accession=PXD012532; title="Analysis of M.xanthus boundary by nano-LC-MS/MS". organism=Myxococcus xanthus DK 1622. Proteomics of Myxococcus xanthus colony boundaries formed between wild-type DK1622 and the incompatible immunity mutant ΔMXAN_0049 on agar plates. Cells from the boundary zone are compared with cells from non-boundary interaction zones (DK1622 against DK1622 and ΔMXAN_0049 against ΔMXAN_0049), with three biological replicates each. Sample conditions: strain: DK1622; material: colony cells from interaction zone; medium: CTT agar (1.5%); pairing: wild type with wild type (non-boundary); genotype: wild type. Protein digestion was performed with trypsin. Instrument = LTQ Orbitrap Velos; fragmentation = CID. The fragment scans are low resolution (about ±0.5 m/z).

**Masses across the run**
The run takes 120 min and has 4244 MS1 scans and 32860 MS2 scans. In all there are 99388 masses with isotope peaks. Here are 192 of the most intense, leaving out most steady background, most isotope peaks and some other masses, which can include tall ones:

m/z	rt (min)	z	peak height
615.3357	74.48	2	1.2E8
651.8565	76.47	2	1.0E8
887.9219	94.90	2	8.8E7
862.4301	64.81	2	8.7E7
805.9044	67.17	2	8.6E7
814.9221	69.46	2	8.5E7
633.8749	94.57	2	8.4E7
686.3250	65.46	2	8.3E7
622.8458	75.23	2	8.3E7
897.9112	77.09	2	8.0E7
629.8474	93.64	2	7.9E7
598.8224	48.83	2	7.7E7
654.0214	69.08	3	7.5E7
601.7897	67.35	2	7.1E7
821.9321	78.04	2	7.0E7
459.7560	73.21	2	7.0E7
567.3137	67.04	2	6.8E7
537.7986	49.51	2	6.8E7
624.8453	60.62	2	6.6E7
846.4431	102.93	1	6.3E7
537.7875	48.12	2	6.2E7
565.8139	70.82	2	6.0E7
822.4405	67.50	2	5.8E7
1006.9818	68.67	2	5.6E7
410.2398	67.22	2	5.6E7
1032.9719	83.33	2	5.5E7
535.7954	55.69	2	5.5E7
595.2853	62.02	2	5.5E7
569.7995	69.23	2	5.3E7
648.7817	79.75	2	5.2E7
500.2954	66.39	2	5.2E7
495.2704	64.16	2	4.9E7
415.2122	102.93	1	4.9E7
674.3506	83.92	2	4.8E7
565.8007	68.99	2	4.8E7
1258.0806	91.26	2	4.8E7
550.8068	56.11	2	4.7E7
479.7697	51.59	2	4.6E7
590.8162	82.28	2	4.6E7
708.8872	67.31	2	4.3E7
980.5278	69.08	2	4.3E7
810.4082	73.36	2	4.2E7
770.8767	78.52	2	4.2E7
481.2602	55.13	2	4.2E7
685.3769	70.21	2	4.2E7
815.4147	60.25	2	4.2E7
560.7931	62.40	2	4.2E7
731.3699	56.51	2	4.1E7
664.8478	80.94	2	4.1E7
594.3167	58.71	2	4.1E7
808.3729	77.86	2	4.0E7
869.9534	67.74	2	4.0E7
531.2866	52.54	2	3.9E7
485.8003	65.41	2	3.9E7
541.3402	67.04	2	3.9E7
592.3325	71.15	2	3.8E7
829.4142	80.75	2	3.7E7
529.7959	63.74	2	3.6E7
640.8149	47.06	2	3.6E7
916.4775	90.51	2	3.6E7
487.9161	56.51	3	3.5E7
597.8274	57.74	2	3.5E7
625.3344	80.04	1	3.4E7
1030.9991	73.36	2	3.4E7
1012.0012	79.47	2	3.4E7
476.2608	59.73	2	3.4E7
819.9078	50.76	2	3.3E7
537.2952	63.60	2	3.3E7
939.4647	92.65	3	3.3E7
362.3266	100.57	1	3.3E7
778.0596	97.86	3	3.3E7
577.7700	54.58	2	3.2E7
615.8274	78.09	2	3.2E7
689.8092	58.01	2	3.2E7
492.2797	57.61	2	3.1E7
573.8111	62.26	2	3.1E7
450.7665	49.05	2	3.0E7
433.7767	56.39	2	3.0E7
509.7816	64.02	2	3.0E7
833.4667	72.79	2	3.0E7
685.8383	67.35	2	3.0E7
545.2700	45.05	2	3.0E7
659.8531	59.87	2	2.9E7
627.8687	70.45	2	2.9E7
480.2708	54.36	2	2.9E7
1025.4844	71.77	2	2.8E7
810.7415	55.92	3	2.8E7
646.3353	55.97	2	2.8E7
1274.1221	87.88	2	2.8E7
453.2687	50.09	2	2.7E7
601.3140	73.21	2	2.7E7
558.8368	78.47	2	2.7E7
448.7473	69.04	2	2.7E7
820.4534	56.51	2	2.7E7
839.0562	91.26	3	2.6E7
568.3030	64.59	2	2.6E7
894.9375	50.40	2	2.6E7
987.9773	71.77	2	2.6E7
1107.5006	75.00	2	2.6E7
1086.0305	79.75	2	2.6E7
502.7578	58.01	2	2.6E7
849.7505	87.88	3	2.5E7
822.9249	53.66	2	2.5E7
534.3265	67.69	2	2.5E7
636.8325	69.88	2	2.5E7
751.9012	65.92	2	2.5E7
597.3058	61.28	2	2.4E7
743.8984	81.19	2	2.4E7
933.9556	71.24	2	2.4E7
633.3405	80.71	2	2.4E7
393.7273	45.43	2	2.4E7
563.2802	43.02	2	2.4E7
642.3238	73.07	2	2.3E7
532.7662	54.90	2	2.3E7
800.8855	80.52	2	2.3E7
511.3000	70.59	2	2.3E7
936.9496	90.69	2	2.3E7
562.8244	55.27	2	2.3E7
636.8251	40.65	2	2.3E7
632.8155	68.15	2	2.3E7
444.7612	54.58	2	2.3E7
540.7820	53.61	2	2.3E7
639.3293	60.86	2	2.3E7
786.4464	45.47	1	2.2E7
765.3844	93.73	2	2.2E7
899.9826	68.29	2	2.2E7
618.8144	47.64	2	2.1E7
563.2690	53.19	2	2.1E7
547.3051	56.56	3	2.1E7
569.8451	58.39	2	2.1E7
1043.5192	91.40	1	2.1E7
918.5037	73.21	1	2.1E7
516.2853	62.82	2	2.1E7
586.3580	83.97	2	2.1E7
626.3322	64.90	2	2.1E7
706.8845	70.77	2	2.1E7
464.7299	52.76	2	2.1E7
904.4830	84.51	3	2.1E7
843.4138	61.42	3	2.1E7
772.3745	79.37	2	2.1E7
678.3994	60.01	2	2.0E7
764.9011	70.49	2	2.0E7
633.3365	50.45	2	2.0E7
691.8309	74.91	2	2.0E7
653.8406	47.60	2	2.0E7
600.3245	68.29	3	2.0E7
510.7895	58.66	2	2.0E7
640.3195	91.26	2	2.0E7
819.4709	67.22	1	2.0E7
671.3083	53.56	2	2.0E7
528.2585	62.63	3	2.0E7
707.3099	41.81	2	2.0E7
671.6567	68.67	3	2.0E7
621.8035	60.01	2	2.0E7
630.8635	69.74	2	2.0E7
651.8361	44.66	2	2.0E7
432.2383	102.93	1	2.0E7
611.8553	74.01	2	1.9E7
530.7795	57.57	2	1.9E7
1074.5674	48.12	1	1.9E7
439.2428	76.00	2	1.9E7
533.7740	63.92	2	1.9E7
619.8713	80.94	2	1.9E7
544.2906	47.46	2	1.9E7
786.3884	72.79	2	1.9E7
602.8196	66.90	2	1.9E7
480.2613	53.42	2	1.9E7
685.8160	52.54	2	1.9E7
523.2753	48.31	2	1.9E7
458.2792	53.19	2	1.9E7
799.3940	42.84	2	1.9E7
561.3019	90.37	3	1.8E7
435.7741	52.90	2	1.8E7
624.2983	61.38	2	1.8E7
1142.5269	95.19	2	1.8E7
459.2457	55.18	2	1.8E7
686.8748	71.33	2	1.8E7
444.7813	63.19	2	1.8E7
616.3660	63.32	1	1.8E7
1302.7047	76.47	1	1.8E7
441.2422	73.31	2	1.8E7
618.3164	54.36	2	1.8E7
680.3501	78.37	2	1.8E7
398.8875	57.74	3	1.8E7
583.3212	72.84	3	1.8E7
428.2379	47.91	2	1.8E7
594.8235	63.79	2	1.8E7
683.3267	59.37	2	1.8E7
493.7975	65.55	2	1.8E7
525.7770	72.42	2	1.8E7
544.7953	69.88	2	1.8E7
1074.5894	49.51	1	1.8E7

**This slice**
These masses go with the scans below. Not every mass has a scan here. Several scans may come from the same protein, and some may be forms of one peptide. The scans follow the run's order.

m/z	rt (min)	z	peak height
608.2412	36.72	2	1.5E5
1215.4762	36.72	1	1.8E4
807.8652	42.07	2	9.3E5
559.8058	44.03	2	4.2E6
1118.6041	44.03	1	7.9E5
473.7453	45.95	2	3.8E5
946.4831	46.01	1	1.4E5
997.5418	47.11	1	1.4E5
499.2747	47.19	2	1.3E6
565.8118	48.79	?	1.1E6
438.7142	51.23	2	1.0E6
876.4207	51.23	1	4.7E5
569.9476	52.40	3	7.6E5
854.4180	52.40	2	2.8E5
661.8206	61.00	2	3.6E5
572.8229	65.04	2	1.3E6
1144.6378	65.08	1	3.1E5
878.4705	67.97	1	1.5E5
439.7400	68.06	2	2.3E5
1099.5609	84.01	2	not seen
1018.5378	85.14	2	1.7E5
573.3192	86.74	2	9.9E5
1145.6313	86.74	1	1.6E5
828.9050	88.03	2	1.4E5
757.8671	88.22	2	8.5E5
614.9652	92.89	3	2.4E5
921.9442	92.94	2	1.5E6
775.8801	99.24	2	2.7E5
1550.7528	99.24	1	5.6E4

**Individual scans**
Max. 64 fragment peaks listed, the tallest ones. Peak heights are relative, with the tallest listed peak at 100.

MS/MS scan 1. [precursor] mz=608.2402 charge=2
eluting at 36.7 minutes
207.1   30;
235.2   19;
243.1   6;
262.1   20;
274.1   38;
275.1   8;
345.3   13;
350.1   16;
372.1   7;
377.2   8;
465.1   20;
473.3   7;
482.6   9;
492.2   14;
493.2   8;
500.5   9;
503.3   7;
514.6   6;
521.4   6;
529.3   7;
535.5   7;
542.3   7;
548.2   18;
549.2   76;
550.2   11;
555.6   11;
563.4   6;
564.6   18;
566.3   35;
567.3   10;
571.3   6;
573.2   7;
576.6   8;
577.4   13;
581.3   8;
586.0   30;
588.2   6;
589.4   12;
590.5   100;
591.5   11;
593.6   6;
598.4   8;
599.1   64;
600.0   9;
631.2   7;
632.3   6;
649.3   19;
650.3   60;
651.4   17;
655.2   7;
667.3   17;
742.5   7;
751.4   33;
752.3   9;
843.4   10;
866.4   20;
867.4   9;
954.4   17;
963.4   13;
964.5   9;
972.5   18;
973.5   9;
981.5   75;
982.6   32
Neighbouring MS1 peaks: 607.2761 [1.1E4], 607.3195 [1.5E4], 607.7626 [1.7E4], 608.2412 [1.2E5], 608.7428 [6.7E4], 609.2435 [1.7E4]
What each peak is: y2 +SR at 262.1 | y3 +D at 377.2 | y4 +D at 492.2 | y5 +G at 549.2 | y6 +T at 650.3 | y7 +T at 751.4 | y8 +D at 866.4 | y9 +D at 981.5 | b2 +SF at 235.2 | b3 +D at 350.1 | b4 +D at 465.1 | b5 +T at 566.3 | b6 +T at 667.3 | b9 +GDD at 954.4 | y9-H2O at 963.4 | b5-H2O at 548.2 | b6-H2O at 649.3 | p-H2O++ at 599.1 | y5 13C at 550.2 | b5 13C at 567.3 | y6 13C at 651.4 | y7 13C at 752.3 | y8 13C at 867.4 | y9-H2O 13C at 964.5 | y9 13C at 982.6
Peptide: SFDDTTGDDSR (0.99)

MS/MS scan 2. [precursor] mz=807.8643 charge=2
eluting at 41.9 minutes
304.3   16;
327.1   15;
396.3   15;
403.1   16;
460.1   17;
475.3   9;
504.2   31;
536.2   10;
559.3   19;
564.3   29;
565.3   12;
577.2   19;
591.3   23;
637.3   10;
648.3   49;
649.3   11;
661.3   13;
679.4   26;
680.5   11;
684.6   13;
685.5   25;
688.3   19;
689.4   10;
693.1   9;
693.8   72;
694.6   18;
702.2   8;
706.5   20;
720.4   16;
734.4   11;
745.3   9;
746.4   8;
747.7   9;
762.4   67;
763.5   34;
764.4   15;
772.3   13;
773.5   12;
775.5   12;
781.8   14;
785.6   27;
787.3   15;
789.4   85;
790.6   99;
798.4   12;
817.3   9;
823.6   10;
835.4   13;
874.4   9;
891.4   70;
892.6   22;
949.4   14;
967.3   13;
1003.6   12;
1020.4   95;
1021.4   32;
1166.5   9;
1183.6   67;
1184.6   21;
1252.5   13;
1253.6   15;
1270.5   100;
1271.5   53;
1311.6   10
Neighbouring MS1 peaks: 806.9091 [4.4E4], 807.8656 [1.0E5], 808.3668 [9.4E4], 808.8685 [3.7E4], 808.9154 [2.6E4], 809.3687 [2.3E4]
What each peak is: y2 +ER at 304.3 | y3 +V at 403.1 | y4 +T at 504.2 | y5 +S at 591.3 | y6 +G at 648.3 | y7 +N at 762.4 | y8 +E at 891.4 | y9 +E at 1020.4 | y10 +Y at 1183.6 | y11 +S at 1270.5 | y12++ +V at 685.5 | b9 at 967.3 | b13 at 1311.6 | y8-NH3 at 874.4 | y10-NH3 at 1166.5 | y11-H2O at 1252.5 | b4-H2O at 327.1 | b6-H2O at 577.2 | b8-H2O at 835.4 | b9-H2O at 949.4 | y6 13C at 649.3 | y7 13C at 763.5 | y8 13C at 892.6 | y9 13C at 1021.4 | y10 13C at 1184.6 | y11 13C at 1271.5
Peptide: TGSVSYEENGSTVER (0.99)

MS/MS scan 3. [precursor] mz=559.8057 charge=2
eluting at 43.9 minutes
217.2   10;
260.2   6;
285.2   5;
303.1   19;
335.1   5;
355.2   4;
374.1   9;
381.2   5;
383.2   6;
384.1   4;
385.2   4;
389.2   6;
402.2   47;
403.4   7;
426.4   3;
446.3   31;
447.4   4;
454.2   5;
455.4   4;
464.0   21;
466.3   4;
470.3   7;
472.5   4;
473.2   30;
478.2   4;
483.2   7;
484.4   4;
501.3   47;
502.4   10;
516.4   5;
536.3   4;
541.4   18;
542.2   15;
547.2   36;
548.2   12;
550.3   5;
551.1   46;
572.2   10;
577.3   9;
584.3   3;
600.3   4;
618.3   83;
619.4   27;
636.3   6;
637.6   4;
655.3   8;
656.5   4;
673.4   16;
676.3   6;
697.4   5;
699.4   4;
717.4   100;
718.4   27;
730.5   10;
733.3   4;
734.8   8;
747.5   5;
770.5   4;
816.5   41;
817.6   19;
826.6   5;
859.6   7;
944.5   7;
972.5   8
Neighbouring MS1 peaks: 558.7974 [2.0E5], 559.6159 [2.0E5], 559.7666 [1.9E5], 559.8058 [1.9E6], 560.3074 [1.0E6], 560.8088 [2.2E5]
What each peak is: y2 +LK at 260.2 | y3 +E at 389.2 | y4 +G at 446.3 | y5 +T at 547.2 | y6 +A at 618.3 | y7 +V at 717.4 | y8 +V at 816.5 | y10++ +SQ at 516.4 | b3 +SSQ at 303.1 | b4 +V at 402.2 | b5 +V at 501.3 | b6 +A at 572.2 | b7 +T at 673.4 | b8 +G at 730.5 | b10 +EL at 972.5 | y6-H2O at 600.3 | y7-H2O at 699.4 | b3-H2O at 285.2 | b4-NH3 at 385.2 | b5-H2O at 483.2 | b7-H2O at 655.3 | a4 at 374.1 | p-H2O++ at 551.1 | y4 13C at 447.4 | b5 13C at 502.4 | y5 13C at 548.2 | y6 13C at 619.4 | y7 13C at 718.4 | y8 13C at 817.6
Peptide: SSQVVATGELK (0.99)

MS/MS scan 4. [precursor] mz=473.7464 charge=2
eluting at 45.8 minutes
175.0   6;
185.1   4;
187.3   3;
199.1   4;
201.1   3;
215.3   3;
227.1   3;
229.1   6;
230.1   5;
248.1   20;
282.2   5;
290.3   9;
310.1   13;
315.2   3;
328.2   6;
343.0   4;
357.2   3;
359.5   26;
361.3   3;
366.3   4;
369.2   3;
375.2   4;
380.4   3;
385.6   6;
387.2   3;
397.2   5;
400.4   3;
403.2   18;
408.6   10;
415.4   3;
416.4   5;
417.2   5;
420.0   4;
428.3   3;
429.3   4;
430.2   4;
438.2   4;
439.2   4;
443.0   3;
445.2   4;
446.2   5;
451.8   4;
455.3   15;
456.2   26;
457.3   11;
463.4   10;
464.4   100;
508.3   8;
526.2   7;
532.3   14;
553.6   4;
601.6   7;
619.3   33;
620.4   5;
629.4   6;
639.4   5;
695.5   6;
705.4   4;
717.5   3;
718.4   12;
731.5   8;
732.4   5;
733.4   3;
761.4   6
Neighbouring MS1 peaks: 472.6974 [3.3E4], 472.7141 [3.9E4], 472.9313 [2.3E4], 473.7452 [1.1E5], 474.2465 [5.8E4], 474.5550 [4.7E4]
What each peak is: y2 +DR at 290.3 | y3 +L at 403.2 | y4 +E at 532.3 | y5 +S at 619.3 | y6 +V at 718.4 | b2 +EV at 229.1 | b3 +V at 328.2 | b4-H2O at 397.2 | b5-H2O at 526.2 | b6-H2O at 639.4 | a2 at 201.1 | b3-H2O or y5++ at 310.1 | p-H2O++ at 464.4 | y5 13C at 620.4
Peptide: EVVSELDR (0.99)

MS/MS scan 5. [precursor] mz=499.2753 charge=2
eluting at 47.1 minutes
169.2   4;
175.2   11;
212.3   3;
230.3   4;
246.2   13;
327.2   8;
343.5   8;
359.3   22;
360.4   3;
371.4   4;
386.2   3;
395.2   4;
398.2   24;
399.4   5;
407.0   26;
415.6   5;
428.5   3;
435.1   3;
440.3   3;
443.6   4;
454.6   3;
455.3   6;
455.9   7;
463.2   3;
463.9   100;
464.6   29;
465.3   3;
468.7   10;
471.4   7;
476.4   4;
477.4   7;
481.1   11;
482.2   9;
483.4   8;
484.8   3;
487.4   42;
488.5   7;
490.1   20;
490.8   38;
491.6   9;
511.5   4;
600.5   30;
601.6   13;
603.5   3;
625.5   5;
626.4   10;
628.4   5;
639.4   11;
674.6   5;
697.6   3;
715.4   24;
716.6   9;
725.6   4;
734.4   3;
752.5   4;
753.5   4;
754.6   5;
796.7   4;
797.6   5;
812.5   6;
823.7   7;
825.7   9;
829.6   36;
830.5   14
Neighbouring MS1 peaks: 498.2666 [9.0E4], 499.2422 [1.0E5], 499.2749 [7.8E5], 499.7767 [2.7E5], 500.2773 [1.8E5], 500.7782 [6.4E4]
What each peak is: y1 +R at 175.2 | y2 +A at 246.2 | y3 +I at 359.3 | y4 +Q at 487.4 | y5 +L at 600.5 | y6 +D at 715.4 | y7 +N at 829.6 | y8++ +P at 463.9 | b2 +AP at 169.2 | b4 +ND at 398.2 | b5 +L at 511.5 | b6 +Q at 639.4 | b7 +I at 752.5 | y7-NH3 at 812.5 | b7-H2O at 734.4 | y3 13C at 360.4 | b4 13C at 399.4 | y4 13C at 488.5 | y5 13C at 601.6 | y6 13C at 716.6 | y7 13C at 830.5
Peptide: APNDLQIAR (0.99)

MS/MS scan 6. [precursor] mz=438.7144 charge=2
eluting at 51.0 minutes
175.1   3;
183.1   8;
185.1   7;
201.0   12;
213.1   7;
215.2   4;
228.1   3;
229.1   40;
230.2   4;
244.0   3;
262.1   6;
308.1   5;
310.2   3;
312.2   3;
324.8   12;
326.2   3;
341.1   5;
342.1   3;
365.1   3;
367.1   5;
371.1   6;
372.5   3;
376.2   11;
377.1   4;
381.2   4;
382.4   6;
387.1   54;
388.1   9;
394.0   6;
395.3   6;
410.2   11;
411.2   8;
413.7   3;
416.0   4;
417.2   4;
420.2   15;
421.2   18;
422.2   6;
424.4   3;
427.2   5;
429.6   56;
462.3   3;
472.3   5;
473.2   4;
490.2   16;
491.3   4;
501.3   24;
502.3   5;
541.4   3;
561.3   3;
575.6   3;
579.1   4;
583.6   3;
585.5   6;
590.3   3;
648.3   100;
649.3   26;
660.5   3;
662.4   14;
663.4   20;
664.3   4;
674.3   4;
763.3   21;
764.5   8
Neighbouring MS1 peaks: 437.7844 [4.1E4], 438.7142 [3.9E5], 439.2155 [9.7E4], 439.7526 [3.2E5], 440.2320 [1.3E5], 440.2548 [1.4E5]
What each peak is: y1 +R at 175.1 | y3 +PD at 387.1 | y4 +N at 501.3 | y5 +F at 648.3 | y5++ at 324.8 | y6 +D at 763.3 | b2 +ID at 229.1 | b3 +F at 376.2 | b4 +N at 490.2 | a2 at 201.0 | a4 at 462.3 | a6 at 674.3 | p-H2O++ at 429.6 | y3 13C at 388.1 | b4 13C at 491.3 | y4 13C at 502.3 | y5 13C at 649.3 | y6 13C at 764.5
Peptide: IDFNPDR (0.95)

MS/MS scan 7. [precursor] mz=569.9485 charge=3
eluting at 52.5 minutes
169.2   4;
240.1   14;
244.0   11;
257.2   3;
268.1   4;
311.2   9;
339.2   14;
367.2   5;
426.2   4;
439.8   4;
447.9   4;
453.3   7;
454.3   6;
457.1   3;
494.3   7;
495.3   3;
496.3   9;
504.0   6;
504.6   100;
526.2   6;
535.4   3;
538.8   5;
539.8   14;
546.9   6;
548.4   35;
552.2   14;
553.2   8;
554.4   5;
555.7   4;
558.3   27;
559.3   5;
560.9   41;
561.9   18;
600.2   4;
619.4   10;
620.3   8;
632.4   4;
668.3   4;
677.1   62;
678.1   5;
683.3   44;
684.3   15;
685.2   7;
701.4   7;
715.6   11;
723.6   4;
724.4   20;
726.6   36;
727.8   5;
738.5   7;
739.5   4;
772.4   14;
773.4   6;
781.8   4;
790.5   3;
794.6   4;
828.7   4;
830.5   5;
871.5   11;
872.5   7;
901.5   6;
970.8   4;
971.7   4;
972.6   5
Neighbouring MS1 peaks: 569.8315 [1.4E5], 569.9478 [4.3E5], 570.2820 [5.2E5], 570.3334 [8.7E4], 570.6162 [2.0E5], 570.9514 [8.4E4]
What each peak is: y2 +PK at 244.0 | y4 +IH at 494.3 | y6 +DE at 738.5 | y7++ +R at 447.9 | y8++ +L at 504.6 | y10++ +DD at 619.4 | y11++ +D at 677.1 | y12++ +V at 726.6 | y13++ +Q at 790.5 | b2 +QQ at 257.2 | b6 at 701.4 | b2-NH3 at 240.1 | b3-NH3 at 339.2 | b4-H2O at 453.3 | b6-H2O at 683.3 | b13-H2O++ at 772.4 | a5 at 558.3 | y6 13C at 739.5
Peptide: QQVDDDLRDEIHPK (0.99)

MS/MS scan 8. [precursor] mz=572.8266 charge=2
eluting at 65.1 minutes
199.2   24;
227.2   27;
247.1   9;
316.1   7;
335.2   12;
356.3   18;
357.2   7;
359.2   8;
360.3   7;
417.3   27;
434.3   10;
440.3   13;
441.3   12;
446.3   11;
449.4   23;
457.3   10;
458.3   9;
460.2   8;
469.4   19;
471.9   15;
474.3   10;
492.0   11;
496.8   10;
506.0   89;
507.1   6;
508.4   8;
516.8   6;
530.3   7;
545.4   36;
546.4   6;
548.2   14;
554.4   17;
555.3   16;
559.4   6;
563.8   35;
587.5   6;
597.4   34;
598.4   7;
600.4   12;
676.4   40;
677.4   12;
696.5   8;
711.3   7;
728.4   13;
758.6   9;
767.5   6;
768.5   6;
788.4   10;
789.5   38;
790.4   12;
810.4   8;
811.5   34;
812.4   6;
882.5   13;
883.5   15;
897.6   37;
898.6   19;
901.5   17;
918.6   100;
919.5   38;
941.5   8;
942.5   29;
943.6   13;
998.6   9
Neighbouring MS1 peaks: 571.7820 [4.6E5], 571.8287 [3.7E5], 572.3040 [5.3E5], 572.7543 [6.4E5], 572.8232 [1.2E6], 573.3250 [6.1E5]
What each peak is: y4 at 360.3 | y5 +G at 417.3 | y6 +Q at 545.4 | y7 +M at 676.4 | y8 +L at 789.5 | y9 +E at 918.6 | b2 +LI at 227.2 | b3 +E at 356.3 | b4 +L at 469.4 | b5 +M at 600.4 | b6 +Q at 728.4 | b10 at 998.6 | y9-NH3 at 901.5 | b6-NH3 at 711.3 | b7-H2O at 767.5 | b9-NH3 at 882.5 | a2 at 199.2 | p-H2O++ at 563.8 | y6 13C at 546.4 | y7 13C at 677.4 | y8 13C at 790.4 | y9 13C at 919.5
Peptide: LIELMQGGGVK (0.99)

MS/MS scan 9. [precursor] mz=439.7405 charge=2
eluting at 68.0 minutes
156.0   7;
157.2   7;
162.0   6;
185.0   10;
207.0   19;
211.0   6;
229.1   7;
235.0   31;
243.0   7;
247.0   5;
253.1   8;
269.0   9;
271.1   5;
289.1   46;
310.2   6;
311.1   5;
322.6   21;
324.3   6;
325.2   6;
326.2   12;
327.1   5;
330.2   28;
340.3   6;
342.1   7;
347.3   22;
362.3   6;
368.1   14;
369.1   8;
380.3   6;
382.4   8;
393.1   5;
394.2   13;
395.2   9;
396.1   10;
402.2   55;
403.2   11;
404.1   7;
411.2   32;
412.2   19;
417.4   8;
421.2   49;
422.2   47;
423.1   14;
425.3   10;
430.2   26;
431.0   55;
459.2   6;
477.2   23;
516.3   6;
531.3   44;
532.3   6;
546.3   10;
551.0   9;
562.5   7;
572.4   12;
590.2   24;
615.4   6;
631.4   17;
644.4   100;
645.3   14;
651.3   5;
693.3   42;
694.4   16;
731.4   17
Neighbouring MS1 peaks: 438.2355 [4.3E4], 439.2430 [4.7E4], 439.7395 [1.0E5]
What each peak is: y3 +GGR at 289.1 | y4 +L at 402.2 | y5 +E at 531.3 | y6 +L at 644.4 | y6++ at 322.6 | y7 +S at 731.4 | b2 +FS at 235.0 | b4 +LE at 477.2 | b5 +L at 590.2 | y3-H2O at 271.1 | b3-H2O at 330.2 | b4-H2O at 459.2 | b5-H2O at 572.4 | p-H2O++ at 431.0 | y4 13C at 403.2 | y5 13C at 532.3 | y6 13C at 645.3
Peptide: FSLELGGR (0.99)

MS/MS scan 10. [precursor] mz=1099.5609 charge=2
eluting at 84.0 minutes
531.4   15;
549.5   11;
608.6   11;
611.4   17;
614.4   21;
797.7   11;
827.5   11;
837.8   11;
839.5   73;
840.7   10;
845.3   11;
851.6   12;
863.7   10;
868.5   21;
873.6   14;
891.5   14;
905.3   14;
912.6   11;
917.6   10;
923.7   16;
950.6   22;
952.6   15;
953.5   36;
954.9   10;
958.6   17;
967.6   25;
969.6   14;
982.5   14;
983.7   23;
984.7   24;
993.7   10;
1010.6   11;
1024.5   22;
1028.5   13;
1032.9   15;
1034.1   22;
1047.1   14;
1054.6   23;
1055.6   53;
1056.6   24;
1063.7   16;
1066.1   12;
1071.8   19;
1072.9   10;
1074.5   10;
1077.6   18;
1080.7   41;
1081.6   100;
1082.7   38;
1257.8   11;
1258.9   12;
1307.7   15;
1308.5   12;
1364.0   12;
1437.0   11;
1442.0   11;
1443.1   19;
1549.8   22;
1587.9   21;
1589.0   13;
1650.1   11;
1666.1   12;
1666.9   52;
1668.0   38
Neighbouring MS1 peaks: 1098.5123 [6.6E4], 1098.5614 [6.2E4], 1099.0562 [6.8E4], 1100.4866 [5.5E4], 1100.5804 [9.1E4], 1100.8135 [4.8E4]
What each peak is: no assignments
Peptide: unassigned

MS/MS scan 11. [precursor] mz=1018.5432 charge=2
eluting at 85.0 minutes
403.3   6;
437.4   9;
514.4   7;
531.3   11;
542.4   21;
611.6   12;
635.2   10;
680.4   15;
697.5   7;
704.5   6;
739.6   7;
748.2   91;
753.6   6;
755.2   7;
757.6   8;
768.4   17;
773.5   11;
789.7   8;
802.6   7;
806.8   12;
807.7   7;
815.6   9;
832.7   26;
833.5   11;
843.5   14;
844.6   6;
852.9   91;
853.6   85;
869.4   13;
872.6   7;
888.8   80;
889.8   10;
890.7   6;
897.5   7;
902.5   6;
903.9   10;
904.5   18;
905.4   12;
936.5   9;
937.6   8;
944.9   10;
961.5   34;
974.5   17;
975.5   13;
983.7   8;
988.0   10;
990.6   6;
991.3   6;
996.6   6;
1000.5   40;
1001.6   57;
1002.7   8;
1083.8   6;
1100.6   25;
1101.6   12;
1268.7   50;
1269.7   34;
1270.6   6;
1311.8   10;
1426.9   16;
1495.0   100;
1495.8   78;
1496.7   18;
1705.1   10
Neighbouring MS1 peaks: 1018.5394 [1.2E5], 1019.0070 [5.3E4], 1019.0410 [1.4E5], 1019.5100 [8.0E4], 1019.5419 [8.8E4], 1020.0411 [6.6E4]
What each peak is: y6 at 704.5 | y10 at 1100.6 | y12 +PA at 1268.7 | y12++ at 635.2 | y14 +PE at 1495.0 | y14++ at 748.2 | y16 +PL at 1705.1 | y16++ at 852.9 | y17++ +A at 888.8 | b5 at 542.4 | b7 +PE at 768.4 | b9 +PA at 936.5 | a5 at 514.4 | a6 at 611.6 | y10 13C at 1101.6 | y12 13C at 1269.7 | y14 13C at 1495.8
Peptide: LFAPLPEPAPAEVELTGER (0.90)

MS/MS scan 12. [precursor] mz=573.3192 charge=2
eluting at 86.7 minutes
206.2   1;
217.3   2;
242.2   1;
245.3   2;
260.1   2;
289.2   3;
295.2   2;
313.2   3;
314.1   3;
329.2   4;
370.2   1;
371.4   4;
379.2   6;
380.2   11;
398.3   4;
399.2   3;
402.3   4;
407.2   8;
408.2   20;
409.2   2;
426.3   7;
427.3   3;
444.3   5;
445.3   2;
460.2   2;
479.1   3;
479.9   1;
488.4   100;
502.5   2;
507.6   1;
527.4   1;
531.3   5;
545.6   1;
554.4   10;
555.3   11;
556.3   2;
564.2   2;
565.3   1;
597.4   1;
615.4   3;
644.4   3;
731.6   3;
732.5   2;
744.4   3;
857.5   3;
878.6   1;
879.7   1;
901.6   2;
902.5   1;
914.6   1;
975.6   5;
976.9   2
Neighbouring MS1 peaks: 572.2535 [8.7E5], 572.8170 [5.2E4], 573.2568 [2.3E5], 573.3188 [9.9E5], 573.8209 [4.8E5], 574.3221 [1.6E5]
Against scan 9, this peptide measures about 267.16 Da heavier. Shared peaks include scan 9's y3, y4, y5, y6 and y7. Shifted by that mass: scan 9's b4 to 744.4 (b7 here), b5 to 857.5 (b8 here).
What each peak is: y3 +GGR at 289.2 | y4 +L at 402.3 | y5 +E at 531.3 | y6 +L at 644.4 | y7 +S at 731.6 | y9 +PF at 975.6 | y9++ at 488.4 | b6 at 615.4 | b7 +E at 744.4 | b8 +L at 857.5 | b4-NH3 at 398.3
Peptide: GLPFSLELGGR (0.99)

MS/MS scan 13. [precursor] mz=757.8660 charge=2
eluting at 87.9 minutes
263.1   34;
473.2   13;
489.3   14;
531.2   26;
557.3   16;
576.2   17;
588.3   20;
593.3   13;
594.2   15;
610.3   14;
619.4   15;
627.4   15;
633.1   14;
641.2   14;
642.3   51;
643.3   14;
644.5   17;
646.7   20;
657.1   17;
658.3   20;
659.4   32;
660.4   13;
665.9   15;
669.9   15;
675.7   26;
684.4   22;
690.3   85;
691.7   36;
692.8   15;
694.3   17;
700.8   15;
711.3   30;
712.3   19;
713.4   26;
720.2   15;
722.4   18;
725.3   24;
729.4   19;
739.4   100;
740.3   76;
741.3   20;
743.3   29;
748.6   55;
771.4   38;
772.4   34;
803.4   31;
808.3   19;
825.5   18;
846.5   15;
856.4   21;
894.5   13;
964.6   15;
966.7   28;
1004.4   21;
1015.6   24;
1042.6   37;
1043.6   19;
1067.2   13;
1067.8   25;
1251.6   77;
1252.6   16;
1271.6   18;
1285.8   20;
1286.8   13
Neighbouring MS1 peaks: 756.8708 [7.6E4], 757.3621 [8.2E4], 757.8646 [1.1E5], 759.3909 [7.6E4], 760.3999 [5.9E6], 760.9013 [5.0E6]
What each peak is: y5 at 593.3 | y6 +P at 690.3 | y7 +L at 803.4 | y8 +Y at 966.7 | y9 +T at 1067.8 | y11 +GF at 1271.6 | b7 at 825.5 | y5-NH3 at 576.2 | b5-H2O at 531.2 | b6-H2O at 694.3 | b7-NH3 at 808.3 | p-H2O++ at 748.6
Peptide: NEGFTYLPDFGVR (0.99)

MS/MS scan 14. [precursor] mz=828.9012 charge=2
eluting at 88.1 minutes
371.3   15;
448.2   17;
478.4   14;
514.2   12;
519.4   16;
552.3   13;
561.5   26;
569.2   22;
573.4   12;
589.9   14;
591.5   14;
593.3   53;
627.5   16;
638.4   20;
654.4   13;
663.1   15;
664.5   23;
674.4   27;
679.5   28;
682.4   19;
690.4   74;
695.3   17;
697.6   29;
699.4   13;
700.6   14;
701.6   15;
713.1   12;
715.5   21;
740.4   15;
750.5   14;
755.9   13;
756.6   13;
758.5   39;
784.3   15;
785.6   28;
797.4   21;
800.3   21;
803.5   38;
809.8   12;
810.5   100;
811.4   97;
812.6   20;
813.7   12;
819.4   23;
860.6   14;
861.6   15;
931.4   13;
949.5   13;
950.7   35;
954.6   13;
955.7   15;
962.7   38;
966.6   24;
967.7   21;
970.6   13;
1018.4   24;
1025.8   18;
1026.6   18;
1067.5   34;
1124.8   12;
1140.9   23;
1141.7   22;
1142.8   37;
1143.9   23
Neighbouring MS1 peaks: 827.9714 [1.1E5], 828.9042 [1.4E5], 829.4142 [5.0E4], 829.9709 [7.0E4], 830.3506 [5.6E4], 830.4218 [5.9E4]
Against scan 13, this peptide measures about 142.07 Da heavier. Recurring here: scan 13's y5, y6, y7, y8 and y9.
What each peak is: y4 at 478.4 | y5 +D at 593.3 | y6 +P at 690.4 | y7 +L at 803.5 | y8 +Y at 966.6 | y9 +T at 1067.5 | b6-NH3 at 573.4 | b7-NH3 at 674.4 | b9-H2O or y8-NH3 at 949.5
Peptide: AANEGFTYLPDFGVR (0.99)

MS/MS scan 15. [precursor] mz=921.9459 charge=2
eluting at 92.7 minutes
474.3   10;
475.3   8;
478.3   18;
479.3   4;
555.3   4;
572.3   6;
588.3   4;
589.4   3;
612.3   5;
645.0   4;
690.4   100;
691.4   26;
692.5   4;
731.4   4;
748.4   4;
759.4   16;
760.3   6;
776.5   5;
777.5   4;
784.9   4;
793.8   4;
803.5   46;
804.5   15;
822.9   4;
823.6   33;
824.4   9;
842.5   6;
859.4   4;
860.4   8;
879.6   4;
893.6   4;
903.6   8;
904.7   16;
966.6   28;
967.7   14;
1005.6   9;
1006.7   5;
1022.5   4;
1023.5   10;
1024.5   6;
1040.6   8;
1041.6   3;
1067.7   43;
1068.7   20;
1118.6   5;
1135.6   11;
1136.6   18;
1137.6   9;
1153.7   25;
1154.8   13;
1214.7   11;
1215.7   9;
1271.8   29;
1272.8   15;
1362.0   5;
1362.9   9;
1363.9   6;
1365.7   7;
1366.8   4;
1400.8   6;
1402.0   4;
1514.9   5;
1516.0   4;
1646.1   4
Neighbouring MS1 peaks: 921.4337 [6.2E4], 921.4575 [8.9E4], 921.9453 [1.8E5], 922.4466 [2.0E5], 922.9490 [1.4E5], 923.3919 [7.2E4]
Relative to scan 14, the neutral mass is about 186.09 Da heavier. Shared peaks include scan 14's y4, y6, y7, y8 and y9.
What each peak is: y4 at 478.3 | y6 +PD at 690.4 | y7 +L at 803.5 | y8 +Y at 966.6 | y9 +T at 1067.7 | y10 +F at 1214.7 | y11 +G at 1271.8 | y12 +E at 1400.8 | y13 +N at 1514.9 | b5 at 572.3 | b7 +GF at 776.5 | b9 +TY at 1040.6 | b10 +L at 1153.7 | b12 +PD at 1365.7 | b5-NH3 at 555.3 | b6-NH3 at 612.3 | b7-NH3 at 759.4 | b8-H2O at 859.4 | b8-NH3 at 860.4 | b9-H2O at 1022.5 | b9-NH3 at 1023.5 | b10-H2O at 1135.6 | b10-NH3 at 1136.6 | a7 at 748.4 | y4 13C at 479.3 | y6 13C at 691.4 | b7-NH3 13C at 760.3 | y7 13C at 804.5 | y8 13C at 967.7 | b9-NH3 13C at 1024.5 | b9 13C at 1041.6 | y9 13C at 1068.7 | b10-NH3 13C at 1137.6 | b10 13C at 1154.8 | y10 13C at 1215.7 | y11 13C at 1272.8 | b12 13C at 1366.8 | y12 13C at 1402.0 | y13 13C at 1516.0
Peptide: WAANEGFTYLPDFGVR (0.99)

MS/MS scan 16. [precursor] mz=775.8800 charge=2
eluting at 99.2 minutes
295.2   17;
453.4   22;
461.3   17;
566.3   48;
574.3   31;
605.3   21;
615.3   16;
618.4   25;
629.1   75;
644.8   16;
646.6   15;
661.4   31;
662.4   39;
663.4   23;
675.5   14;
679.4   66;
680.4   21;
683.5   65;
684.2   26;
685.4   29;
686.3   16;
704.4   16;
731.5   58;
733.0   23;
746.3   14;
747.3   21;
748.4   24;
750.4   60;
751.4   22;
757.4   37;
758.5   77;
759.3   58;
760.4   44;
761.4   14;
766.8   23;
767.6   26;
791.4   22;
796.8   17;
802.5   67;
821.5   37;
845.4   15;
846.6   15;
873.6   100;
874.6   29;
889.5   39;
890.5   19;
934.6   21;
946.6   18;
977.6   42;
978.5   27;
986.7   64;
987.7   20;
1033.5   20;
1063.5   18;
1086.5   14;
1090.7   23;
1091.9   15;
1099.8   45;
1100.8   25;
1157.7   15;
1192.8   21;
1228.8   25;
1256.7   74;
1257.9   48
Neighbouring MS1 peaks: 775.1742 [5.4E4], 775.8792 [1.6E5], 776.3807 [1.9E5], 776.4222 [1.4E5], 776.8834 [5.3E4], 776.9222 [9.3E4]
What each peak is: y2 +LY at 295.2 | y6 at 605.3 | y7 +G at 662.4 | y8 +E at 791.4 | y9 +W at 977.6 | y10 +L at 1090.7 | b4 at 461.3 | b5 +L at 574.3 | b7 +WE at 889.5 | b8 +G at 946.6 | b11 +PGG at 1157.7 | b12 +V at 1256.7 | p-H2O++ at 766.8 | b7 13C at 890.5 | y9 13C at 978.5 | y10 13C at 1091.9 | b12 13C at 1257.9
Peptide: SPFELWEGPGGVLY (0.99)

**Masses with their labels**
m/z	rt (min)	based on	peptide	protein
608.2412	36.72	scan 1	SFDDTTGDDSR	Outer membrane protein beta-barrel domain-containing protein (Q1D077)
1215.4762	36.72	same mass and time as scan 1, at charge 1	SFDDTTGDDSR	Outer membrane protein beta-barrel domain-containing protein (Q1D077)
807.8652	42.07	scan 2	TGSVSYEENGSTVER	Outer membrane protein beta-barrel domain-containing protein (Q1D077)
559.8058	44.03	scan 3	SSQVVATGELK	Outer membrane protein beta-barrel domain-containing protein (Q1D077)
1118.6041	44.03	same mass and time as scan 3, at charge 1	SSQVVATGELK	Outer membrane protein beta-barrel domain-containing protein (Q1D077)
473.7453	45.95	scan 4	EVVSELDR	hslU
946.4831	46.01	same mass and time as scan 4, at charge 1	EVVSELDR	hslU
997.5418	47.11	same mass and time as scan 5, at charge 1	APNDLQIAR	Outer membrane protein beta-barrel domain-containing protein (Q1D077)
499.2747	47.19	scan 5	APNDLQIAR	Outer membrane protein beta-barrel domain-containing protein (Q1D077)
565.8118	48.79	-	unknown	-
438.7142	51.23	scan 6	IDFNPDR	Outer membrane protein beta-barrel domain-containing protein (Q1D077)
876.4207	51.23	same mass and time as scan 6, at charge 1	IDFNPDR	Outer membrane protein beta-barrel domain-containing protein (Q1D077)
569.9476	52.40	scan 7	QQVDDDLRDEIHPK	hslU
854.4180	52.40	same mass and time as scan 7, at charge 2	QQVDDDLRDEIHPK	hslU
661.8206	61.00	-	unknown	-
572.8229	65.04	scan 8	LIELMQGGGVK	hslU
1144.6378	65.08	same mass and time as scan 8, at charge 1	LIELMQGGGVK	hslU
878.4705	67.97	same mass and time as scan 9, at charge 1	FSLELGGR	Outer membrane protein beta-barrel domain-containing protein (Q1D077)
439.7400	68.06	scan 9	FSLELGGR	Outer membrane protein beta-barrel domain-containing protein (Q1D077)
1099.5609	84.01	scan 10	unknown	-
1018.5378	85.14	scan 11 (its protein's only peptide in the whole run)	LFAPLPEPAPAEVELTGER	Ribosomal RNA small subunit methyltransferase E (Q1DD80) (rests on one peptide)
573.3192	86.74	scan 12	GLPFSLELGGR	Outer membrane protein beta-barrel domain-containing protein (Q1D077)
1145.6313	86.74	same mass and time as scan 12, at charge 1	GLPFSLELGGR	Outer membrane protein beta-barrel domain-containing protein (Q1D077)
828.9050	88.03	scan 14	AANEGFTYLPDFGVR	Outer membrane protein beta-barrel domain-containing protein (Q1D077)
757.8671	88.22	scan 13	NEGFTYLPDFGVR	Outer membrane protein beta-barrel domain-containing protein (Q1D077)
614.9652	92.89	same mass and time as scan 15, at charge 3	WAANEGFTYLPDFGVR	Outer membrane protein beta-barrel domain-containing protein (Q1D077)
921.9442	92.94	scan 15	WAANEGFTYLPDFGVR	Outer membrane protein beta-barrel domain-containing protein (Q1D077)
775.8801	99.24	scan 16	SPFELWEGPGGVLY	Peptidase homolog, M20 family (Q1DFN7)
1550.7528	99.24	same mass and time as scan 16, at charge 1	SPFELWEGPGGVLY	Peptidase homolog, M20 family (Q1DFN7)

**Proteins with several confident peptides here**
- Scans 1, 2, 3, 5, 6, 9, 12, 13, 14 and 15: 10 peptides of Outer membrane protein beta-barrel domain-containing protein (MXAN_5809, Q1D077). These scans cover residues 25-33, 114-124, 131-157, 210-227 and 271-285 of its 301 residues.
- Scans 4, 7 and 8: 3 peptides of ATP-dependent protease ATPase subunit HslU (hslU, Q1D801). These scans cover residues 8-15, 38-51 and 131-141 of its 459 residues.